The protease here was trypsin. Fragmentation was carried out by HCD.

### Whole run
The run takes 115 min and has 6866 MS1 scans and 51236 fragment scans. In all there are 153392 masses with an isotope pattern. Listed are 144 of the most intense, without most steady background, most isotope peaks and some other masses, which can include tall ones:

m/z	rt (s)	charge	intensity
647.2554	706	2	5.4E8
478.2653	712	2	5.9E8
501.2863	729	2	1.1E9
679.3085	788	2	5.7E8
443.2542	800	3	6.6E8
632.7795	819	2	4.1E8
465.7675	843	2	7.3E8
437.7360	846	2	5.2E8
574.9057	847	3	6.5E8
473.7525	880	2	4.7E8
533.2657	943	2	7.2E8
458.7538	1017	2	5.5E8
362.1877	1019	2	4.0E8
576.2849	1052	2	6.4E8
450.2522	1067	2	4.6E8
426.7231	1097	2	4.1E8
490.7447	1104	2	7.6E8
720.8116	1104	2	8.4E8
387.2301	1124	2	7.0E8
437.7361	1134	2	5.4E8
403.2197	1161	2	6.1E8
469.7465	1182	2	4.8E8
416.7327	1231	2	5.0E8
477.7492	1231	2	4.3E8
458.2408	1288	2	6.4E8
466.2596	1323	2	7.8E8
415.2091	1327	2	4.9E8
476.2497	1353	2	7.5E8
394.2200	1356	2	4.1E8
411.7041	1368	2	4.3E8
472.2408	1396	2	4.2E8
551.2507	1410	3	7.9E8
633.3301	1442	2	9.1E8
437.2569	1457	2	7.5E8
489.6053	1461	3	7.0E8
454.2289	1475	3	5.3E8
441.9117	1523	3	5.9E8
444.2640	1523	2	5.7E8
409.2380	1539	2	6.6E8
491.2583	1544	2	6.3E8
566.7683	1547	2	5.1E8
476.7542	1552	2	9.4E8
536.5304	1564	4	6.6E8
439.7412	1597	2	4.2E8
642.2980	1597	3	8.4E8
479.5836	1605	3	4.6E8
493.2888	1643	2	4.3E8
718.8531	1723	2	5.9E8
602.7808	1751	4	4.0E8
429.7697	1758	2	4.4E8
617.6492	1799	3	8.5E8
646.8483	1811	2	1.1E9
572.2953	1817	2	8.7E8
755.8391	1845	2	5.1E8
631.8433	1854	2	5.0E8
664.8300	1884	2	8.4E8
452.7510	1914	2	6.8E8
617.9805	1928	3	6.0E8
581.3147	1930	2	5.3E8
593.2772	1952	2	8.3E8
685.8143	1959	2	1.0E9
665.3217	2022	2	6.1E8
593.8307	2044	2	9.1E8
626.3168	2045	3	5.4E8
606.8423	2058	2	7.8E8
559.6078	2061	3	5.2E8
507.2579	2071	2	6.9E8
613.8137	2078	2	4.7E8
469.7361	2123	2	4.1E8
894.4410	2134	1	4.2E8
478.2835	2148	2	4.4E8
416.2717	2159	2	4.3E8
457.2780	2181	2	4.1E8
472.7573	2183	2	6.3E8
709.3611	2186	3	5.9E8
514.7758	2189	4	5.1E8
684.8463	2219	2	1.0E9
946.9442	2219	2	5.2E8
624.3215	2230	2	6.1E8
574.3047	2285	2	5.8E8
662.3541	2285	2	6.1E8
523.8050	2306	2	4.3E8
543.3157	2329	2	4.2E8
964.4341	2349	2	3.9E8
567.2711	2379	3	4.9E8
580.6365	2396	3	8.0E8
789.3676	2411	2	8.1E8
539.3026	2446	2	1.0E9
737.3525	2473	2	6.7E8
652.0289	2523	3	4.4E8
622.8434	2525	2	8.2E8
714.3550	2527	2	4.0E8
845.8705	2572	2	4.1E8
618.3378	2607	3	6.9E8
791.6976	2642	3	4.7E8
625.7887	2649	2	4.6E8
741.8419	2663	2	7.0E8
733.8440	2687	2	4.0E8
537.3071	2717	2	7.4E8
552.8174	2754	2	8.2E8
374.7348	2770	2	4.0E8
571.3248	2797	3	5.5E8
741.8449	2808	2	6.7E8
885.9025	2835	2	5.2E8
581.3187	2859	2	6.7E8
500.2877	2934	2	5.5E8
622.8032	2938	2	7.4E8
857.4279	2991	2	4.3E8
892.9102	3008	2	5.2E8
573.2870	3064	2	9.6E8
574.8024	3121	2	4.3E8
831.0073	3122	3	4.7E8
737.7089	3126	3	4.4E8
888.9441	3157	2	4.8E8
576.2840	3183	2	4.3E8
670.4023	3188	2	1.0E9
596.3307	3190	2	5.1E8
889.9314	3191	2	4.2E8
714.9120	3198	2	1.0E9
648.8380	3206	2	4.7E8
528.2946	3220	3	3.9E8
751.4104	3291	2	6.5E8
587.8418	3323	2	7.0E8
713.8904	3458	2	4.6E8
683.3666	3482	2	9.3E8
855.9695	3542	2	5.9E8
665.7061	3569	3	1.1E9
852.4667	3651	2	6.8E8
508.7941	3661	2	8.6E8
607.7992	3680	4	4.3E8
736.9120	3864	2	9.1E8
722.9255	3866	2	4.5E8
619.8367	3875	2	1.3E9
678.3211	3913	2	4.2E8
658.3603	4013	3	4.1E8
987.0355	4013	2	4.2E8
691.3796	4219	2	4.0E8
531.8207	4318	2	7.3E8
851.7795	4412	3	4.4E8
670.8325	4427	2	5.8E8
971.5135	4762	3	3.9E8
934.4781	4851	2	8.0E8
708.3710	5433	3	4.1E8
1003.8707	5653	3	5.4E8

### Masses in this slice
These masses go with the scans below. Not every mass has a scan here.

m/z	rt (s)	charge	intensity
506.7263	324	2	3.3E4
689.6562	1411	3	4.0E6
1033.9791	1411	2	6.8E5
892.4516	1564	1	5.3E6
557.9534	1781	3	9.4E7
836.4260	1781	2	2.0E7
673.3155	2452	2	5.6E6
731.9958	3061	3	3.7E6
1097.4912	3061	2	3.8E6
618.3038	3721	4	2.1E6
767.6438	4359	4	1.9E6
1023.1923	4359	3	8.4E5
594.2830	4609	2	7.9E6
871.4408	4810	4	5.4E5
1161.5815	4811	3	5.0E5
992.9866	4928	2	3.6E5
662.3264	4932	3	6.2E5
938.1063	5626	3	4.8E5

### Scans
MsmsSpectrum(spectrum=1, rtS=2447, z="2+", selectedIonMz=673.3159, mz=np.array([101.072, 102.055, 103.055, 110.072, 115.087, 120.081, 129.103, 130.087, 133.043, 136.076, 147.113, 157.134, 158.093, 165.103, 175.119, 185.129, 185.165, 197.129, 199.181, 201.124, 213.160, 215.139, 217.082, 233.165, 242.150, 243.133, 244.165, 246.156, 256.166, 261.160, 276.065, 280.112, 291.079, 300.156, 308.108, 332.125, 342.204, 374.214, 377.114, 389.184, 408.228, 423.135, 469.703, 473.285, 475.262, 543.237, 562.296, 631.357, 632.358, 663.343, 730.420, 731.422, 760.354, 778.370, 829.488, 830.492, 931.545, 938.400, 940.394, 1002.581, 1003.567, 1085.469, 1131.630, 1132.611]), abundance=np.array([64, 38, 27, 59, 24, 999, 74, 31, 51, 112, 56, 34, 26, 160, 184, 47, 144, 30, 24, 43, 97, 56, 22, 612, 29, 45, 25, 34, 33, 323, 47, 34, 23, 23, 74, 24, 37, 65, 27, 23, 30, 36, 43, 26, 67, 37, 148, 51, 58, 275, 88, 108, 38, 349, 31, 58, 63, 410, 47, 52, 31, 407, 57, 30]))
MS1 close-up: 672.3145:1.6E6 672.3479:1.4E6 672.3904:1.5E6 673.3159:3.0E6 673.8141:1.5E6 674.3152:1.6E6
Sequences that fit:
1) FLFC[Carbamidomethyl]DTSTGAAR (99%)
What each peak is:
175.119: y_1
246.156: y_2
374.214: y_4
475.262: y_5
562.296: y_6
663.343: y_7
778.370: y_8
938.400: y_9
469.703: y_9^2+
1085.469: y_10
543.237: y_10^2+
261.160: b_2
408.228: b_3
158.093: y_1-NH3
760.354: y_8-H2O
233.165: a_2
217.082: int(DT)
276.065: int(C[Carbamidomethyl]D)
280.112: int(FC[Carbamidomethyl]-CO)
308.108: int(FC[Carbamidomethyl])
377.114: int(C[Carbamidomethyl]DT)
423.135: int(FC[Carbamidomethyl]D)
120.081: imm F
133.043: imm C(cam)
Likely interfering peptide: VLEATVVSAGAGLR, charge 2, m/z 671.89; its peaks: b_2 213.160, b_3 342.204, y_5 473.285, y_7 631.357, y_8 730.420, y_9 829.488

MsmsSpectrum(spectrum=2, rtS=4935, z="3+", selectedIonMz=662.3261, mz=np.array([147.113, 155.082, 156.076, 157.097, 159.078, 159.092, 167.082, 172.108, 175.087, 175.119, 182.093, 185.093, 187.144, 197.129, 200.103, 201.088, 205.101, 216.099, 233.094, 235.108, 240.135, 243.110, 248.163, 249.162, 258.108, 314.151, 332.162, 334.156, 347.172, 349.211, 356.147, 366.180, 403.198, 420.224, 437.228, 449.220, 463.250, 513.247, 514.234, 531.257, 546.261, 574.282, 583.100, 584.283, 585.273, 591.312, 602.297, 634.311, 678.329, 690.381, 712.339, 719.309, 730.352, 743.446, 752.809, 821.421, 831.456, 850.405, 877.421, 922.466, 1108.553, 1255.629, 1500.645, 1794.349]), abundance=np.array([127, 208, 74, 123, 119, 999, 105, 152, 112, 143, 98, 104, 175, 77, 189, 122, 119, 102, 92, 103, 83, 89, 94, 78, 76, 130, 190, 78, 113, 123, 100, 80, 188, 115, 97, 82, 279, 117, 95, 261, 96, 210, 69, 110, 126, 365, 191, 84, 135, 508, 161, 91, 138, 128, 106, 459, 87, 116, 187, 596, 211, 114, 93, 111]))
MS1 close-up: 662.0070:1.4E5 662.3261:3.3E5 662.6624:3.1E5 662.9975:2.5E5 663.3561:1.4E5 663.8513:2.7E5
Sequences that fit:
1) QAPSFAQFWTMVQNTTK (99%)
What each peak is:
147.113: y_1
248.163: y_2
349.211: y_3
463.250: y_4
591.312: y_5
690.381: y_6
821.421: y_7
922.466: y_8
1108.553: y_9
1255.629: y_10
200.103: b_2
531.257: b_5
602.297: b_6
730.352: b_7
877.421: b_8
574.282: y_5-NH3
546.261: y_9-NH3^2+
182.093: b_2-H2O
366.180: b_4-H2O
513.247: b_5-H2O
514.234: b_5-NH3
584.283: b_6-H2O
585.273: b_6-NH3
712.339: b_7-H2O
172.108: a_2
157.097: int(PS-CO)
167.082: int(PS-H2O)
185.093: int(PS)
205.101: int(TM-CO)
216.099: int(NT)
233.094: int(TM)
235.108: int(SF)
243.110: int(QN)
314.151: int(PSF-H2O)
332.162: int(PSF)
334.156: int(FW)
347.172: int(FAQ)
403.198: int(APSF)
678.329: int(PSFAQF)
159.092: imm W

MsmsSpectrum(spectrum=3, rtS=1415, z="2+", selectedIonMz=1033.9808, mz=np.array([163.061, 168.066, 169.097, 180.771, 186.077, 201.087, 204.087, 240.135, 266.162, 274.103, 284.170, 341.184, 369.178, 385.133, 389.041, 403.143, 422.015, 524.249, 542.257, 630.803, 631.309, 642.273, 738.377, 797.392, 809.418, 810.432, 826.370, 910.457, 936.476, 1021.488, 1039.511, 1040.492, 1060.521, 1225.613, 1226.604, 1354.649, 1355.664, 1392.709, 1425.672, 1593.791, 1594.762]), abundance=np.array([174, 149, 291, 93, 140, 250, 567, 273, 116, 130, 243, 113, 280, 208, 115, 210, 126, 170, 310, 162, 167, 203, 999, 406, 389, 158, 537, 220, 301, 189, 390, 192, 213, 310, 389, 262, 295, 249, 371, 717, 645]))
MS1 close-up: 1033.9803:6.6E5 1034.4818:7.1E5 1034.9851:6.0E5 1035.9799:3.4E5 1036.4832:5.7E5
Sequences that fit:
1) AESDAPAAESVETAPVEEHK (99%)
What each peak is:
284.170: y_2
542.257: y_4
738.377: y_6
809.418: y_7
910.457: y_8
1039.511: y_9
1225.613: y_11
1354.649: y_12
1425.672: y_13
1593.791: y_15
797.392: y_15^2+
201.087: b_2
403.143: b_4
642.273: b_7
266.162: y_2-H2O
524.249: y_4-H2O
1021.488: y_9-H2O
385.133: b_4-H2O
169.097: int(AP)
240.135: int(APA)
274.103: int(SDA)
369.178: int(PAAE)

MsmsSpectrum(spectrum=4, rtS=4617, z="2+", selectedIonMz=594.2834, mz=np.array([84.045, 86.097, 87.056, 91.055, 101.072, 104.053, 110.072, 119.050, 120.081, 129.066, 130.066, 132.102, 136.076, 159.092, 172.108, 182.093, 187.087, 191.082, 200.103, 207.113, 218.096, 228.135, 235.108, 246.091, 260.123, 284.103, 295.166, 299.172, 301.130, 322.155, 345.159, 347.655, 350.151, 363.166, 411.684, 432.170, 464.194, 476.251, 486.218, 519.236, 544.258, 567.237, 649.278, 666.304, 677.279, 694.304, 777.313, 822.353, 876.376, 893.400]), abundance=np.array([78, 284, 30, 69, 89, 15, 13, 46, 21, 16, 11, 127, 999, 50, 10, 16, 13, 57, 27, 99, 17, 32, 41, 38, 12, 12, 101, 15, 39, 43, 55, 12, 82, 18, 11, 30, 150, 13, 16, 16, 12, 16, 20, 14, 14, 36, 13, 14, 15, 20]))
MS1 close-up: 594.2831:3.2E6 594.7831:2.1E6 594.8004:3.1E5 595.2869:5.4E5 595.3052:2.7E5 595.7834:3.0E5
Sequences that fit:
1) YWNMVQAYL (99%)
What each peak is:
132.102: y_1
295.166: y_2
350.151: b_2
464.194: b_3
694.304: b_5
893.400: b_7
476.251: y_4-H2O
677.279: b_5-NH3
876.376: b_7-NH3
322.155: a_2
666.304: a_5
172.108: int(QA-CO)
200.103: int(QA)
207.113: int(AY-CO)
218.096: int(NM-CO)
228.135: int(VQ)
235.108: int(AY)
246.091: int(NM)
299.172: int(VQA)
301.130: int(WN)
345.159: int(NMV)
363.166: int(QAY)
432.170: int(WNM)
84.045: imm Q-NH3
86.097: imm L/I
87.056: imm N
101.072: imm Q
104.053: imm M
136.076: imm Y
159.092: imm W

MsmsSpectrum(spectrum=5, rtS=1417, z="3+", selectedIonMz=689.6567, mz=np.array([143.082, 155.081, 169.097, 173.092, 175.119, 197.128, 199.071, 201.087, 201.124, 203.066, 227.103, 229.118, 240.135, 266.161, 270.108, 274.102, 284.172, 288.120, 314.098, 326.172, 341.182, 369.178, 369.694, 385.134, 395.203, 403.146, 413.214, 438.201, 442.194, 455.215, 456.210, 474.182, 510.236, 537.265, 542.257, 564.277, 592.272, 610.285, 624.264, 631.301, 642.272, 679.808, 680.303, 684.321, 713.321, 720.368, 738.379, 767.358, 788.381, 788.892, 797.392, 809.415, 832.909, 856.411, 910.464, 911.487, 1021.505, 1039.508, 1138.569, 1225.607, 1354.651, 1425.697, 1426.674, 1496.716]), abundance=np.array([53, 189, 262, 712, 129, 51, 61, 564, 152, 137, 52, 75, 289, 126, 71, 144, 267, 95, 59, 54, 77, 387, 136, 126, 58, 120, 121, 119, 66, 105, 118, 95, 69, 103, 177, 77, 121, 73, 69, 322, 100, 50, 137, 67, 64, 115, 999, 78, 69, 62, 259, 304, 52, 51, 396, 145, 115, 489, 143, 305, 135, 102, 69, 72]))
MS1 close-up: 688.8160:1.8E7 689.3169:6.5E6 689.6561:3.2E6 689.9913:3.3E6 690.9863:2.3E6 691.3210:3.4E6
The same neutral mass as scan 3, at another charge and at about the same time. Shared peaks include scan 3's y_6, y_7, y_8, y_9, y_11, y_12, y_13 and y_15^2+.
Sequences that fit:
1) AESDAPAAESVETAPVEEHK (99%)
What each peak is:
284.172: y_2
413.214: y_3
542.257: y_4
738.379: y_6
369.694: y_6^2+
809.415: y_7
910.464: y_8
1039.508: y_9
1138.569: y_10
1225.607: y_11
1354.651: y_12
1425.697: y_13
1496.716: y_14
797.392: y_15^2+
832.909: y_16^2+
201.087: b_2
288.120: b_3
403.146: b_4
474.182: b_5
642.272: b_7
266.161: y_2-H2O
395.203: y_3-H2O
720.368: y_6-H2O
1021.505: y_9-H2O
788.381: y_15-H2O^2+
270.108: b_3-H2O
385.134: b_4-H2O
624.264: b_7-H2O
173.092: a_2
143.082: int(AA)
169.097: int(AP)
197.128: int(PV)
201.124: int(VE-CO)
203.066: int(SD)
229.118: int(VE)
240.135: int(APA)
274.102: int(SDA)
326.172: int(PVE)
369.178: int(PAAE)
455.215: int(PVEE)
456.210: int(PAAES)
592.272: int(PVEEH)

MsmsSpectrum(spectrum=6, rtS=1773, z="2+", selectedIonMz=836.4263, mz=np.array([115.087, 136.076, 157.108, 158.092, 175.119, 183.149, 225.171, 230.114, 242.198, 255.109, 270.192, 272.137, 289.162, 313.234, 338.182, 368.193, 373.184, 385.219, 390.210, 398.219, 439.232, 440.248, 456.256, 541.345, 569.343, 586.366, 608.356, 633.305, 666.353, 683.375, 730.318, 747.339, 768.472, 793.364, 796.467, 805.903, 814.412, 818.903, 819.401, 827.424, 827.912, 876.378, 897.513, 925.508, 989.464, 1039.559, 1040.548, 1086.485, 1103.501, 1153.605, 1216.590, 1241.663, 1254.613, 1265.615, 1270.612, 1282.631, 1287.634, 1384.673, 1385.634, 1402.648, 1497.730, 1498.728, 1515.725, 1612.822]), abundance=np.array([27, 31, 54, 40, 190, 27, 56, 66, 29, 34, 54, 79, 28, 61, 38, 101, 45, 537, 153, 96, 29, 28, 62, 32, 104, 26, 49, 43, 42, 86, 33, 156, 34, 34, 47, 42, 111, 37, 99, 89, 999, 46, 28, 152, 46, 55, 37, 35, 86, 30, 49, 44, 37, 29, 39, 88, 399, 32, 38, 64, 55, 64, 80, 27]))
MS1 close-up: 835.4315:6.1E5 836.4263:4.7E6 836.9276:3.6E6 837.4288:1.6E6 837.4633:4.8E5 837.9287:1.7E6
Sequences that fit:
1) RLDAINLENNETNR (99%)
What each peak is:
175.119: y_1
289.162: y_2
390.210: y_3
747.339: y_6
876.378: y_7
989.464: y_8
1103.501: y_9
1216.590: y_10
1287.634: y_11
1402.648: y_12
1515.725: y_13
270.192: b_2
385.219: b_3
456.256: b_4
569.343: b_5
683.375: b_6
796.467: b_7
925.508: b_8
1039.559: b_9
1153.605: b_10
1282.631: b_11
1497.730: b_13
157.108: y_1-H2O
158.092: y_1-NH3
272.137: y_2-NH3
373.184: y_3-NH3
730.318: y_6-NH3
1086.485: y_9-NH3
1270.612: y_11-NH3
1385.634: y_12-NH3
1498.728: y_13-NH3
368.193: b_3-NH3
439.232: b_4-NH3
666.353: b_6-NH3
1265.615: b_11-NH3
242.198: a_2
541.345: a_5
768.472: a_7
897.513: a_8
827.424: precursor-H2O^2+
827.912: precursor-NH3^2+

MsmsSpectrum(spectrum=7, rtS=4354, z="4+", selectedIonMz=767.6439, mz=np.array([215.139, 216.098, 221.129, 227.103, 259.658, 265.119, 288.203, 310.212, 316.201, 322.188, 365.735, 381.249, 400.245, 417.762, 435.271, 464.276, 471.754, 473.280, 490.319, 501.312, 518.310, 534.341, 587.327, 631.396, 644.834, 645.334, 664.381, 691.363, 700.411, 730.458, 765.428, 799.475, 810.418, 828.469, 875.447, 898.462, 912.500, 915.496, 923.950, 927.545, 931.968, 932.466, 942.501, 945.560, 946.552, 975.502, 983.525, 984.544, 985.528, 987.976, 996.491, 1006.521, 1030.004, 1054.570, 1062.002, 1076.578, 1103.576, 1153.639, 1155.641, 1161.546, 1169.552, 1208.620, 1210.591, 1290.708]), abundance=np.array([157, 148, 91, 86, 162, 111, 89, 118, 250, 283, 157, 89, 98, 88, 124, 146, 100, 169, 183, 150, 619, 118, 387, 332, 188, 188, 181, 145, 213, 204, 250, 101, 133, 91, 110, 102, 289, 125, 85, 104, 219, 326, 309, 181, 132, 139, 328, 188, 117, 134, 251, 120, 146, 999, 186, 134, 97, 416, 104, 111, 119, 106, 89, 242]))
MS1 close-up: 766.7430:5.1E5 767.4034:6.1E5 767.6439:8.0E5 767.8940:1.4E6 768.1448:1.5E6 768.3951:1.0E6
Sequences that fit:
1) PVLAHIVSQMENESNQHVAAFTYNVLR (99%)
What each peak is:
288.203: y_2
501.312: y_4
664.381: y_5
765.428: y_6
912.500: y_7
983.525: y_8
1054.570: y_9
1153.639: y_10
1290.708: y_11
810.418: y_14^2+
931.968: y_16^2+
996.491: y_17^2+
1062.002: y_18^2+
1169.552: y_20^2+
310.212: b_3
381.249: b_4
518.310: b_5
259.658: b_5^2+
631.396: b_6
316.201: b_6^2+
730.458: b_7
365.735: b_7^2+
945.560: b_9
473.280: b_9^2+
1076.578: b_10
987.976: y_17-NH3^2+
1210.591: y_21-NH3^2+
799.475: b_8-H2O
400.245: b_8-H2O^2+
927.545: b_9-H2O
464.276: b_9-H2O^2+
216.098: int(SQ)
265.119: int(TY)
322.188: int(LAH)
435.271: int(LAHI)
932.466: y_16^2+ M+1

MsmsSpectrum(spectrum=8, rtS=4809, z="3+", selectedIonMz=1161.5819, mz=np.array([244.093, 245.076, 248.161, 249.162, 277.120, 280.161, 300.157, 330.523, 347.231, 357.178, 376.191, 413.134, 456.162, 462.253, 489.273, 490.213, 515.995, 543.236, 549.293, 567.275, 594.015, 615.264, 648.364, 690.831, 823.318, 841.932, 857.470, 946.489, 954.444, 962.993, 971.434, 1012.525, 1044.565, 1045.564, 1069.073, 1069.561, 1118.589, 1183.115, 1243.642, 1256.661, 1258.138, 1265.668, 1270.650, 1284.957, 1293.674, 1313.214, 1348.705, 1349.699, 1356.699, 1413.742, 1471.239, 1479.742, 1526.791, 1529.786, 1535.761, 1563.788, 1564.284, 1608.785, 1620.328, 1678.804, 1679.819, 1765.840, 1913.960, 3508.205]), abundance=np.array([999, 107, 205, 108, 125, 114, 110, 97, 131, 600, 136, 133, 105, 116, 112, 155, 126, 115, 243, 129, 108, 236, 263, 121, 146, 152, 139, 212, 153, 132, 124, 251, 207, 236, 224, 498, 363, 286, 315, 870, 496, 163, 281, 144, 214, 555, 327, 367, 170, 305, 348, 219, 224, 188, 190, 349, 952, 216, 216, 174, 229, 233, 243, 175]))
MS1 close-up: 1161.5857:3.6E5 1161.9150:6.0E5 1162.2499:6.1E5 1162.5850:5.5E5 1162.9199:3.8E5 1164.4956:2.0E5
Sequences that fit:
1) NELGEDEAIFEVIVQDRPSAPEGPLEVSDVTK (99%)
What each peak is:
248.161: y_2
347.231: y_3
462.253: y_4
549.293: y_5
648.364: y_6
1044.565: y_10
1270.650: y_12
962.993: y_18^2+
1012.525: y_19^2+
1069.073: y_20^2+
1118.589: y_21^2+
1183.115: y_22^2+
1256.661: y_23^2+
1313.214: y_24^2+
1348.705: y_25^2+
1563.788: y_29^2+
1620.328: y_30^2+
244.093: b_2
357.178: b_3
543.236: b_5
971.434: b_9
1526.791: y_28-NH3^2+
245.076: int(ED)
277.120: int(FE)
300.157: int(ELG)
376.191: int(FEV)
489.273: int(IFEV)
1045.564: y_10 M+1
1564.284: y_29^2+ M+1

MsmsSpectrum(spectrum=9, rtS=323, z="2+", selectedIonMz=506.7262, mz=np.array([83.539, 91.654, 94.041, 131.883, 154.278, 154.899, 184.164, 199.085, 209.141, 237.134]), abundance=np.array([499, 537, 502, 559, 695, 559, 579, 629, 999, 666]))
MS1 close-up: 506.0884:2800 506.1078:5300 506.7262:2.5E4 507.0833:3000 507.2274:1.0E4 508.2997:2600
Sequences that fit: unknown

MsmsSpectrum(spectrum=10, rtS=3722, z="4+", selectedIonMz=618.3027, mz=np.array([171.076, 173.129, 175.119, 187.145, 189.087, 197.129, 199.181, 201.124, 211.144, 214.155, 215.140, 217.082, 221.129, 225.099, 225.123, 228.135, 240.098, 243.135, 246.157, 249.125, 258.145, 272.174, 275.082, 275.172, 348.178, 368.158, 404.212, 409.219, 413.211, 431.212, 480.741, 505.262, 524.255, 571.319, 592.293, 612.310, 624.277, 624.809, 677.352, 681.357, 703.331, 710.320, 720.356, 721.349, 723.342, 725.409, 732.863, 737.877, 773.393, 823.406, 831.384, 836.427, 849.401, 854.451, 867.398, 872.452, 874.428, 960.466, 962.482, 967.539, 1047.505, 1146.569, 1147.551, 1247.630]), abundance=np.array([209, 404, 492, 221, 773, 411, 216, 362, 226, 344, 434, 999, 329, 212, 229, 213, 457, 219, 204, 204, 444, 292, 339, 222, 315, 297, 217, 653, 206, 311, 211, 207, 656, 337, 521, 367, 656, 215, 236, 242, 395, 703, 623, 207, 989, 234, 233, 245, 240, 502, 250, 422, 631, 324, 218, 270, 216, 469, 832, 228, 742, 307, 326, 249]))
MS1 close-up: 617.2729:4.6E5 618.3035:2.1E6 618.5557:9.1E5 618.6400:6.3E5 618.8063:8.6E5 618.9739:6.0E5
Sequences that fit:
1) TEHAQGVLC[Carbamidomethyl]NLTVSHLWDAYR (99%)
What each peak is:
175.119: y_1
409.219: y_3
524.255: y_4
710.320: y_5
823.406: y_6
960.466: y_7
480.741: y_7^2+
1047.505: y_8
1146.569: y_9
1247.630: y_10
737.877: y_12^2+
874.428: y_14^2+
368.158: b_3
624.277: b_6
723.342: b_7
836.427: b_8

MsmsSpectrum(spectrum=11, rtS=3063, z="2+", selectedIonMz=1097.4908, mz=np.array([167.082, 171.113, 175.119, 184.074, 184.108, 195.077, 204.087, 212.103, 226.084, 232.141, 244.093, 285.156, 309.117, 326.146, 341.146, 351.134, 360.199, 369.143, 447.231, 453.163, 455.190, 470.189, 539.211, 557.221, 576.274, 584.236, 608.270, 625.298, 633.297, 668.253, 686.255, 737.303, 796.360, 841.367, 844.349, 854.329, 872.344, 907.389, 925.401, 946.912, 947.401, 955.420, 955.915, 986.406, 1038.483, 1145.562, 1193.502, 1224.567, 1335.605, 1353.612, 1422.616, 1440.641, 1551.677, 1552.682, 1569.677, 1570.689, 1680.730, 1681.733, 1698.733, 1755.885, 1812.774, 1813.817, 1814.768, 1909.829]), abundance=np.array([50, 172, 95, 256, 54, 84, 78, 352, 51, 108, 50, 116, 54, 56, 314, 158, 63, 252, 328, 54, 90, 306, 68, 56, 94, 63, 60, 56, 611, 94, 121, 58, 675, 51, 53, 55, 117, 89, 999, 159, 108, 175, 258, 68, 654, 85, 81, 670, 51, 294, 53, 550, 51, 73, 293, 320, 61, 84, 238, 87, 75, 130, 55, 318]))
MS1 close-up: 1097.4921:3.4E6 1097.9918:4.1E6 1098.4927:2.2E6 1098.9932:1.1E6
Sequences that fit:
1) AVNPNEESEWIEYGESQGR (99%)
What each peak is:
175.119: y_1
232.141: y_2
360.199: y_3
447.231: y_4
576.274: y_5
633.297: y_6
796.360: y_7
925.401: y_8
1038.483: y_9
1224.567: y_10
1353.612: y_11
1440.641: y_12
1569.677: y_13
1698.733: y_14
1812.774: y_15
1909.829: y_16
955.420: y_16^2+
171.113: b_2
285.156: b_3
625.298: b_6
841.367: b_8
907.389: y_8-H2O
1335.605: y_11-H2O
1551.677: y_13-H2O
1680.730: y_14-H2O
608.270: b_6-NH3
184.108: int(NP-CO)
212.103: int(NP)
226.084: int(NE-H2O)
244.093: int(NE)
326.146: int(NPN)
341.146: int(PNE)
455.190: int(NPNE)
470.189: int(PNEE)
557.221: int(PNEES)
955.915: y_16^2+ M+1
1552.682: y_13-H2O M+1
1570.689: y_13 M+1
1681.733: y_14-H2O M+1

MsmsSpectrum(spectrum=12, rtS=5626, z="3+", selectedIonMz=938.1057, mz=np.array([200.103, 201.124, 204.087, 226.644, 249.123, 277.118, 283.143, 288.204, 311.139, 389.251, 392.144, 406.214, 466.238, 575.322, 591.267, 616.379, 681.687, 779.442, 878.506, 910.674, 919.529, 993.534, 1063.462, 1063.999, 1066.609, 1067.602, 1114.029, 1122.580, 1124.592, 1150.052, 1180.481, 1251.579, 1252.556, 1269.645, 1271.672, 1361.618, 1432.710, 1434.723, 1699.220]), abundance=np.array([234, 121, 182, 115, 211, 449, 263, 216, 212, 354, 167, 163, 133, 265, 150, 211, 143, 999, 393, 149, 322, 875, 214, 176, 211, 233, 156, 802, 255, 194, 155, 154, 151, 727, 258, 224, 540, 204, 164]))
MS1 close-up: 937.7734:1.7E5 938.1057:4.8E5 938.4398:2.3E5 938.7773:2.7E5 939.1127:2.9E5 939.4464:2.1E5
Sequences that fit:
1) FELNDGGSC[Carbamidomethyl]TVAQYFEDVYNITLR isolated at M+1 (90%)
What each peak is:
288.204: y_2
389.251: y_3
616.379: y_5
779.442: y_6
878.506: y_7
993.534: y_8
1122.580: y_9
1269.645: y_10
1432.710: y_11
277.118: b_2
1180.481: b_11
249.123: a_2
200.103: int(AQ)
201.124: int(TV)
283.143: int(YF-CO)
311.139: int(YF)
392.144: int(FED)

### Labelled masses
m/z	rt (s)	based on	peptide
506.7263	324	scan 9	not assigned
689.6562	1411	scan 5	AESDAPAAESVETAPVEEHK
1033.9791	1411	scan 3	AESDAPAAESVETAPVEEHK
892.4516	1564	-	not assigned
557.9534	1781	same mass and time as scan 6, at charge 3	RLDAINLENNETNR
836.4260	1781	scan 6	RLDAINLENNETNR
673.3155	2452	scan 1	FLFC[Carbamidomethyl]DTSTGAAR
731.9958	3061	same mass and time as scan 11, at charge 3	AVNPNEESEWIEYGESQGR
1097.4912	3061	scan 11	AVNPNEESEWIEYGESQGR
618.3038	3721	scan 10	TEHAQGVLC[Carbamidomethyl]NLTVSHLWDAYR
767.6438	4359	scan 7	PVLAHIVSQMENESNQHVAAFTYNVLR
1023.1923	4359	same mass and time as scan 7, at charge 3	PVLAHIVSQMENESNQHVAAFTYNVLR
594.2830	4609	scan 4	YWNMVQAYL
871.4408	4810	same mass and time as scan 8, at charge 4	NELGEDEAIFEVIVQDRPSAPEGPLEVSDVTK
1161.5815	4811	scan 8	NELGEDEAIFEVIVQDRPSAPEGPLEVSDVTK
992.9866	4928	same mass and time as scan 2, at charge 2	QAPSFAQFWTMVQNTTK
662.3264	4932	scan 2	QAPSFAQFWTMVQNTTK
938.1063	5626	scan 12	FELNDGGSC[Carbamidomethyl]TVAQYFEDVYNITLR isolated at M+1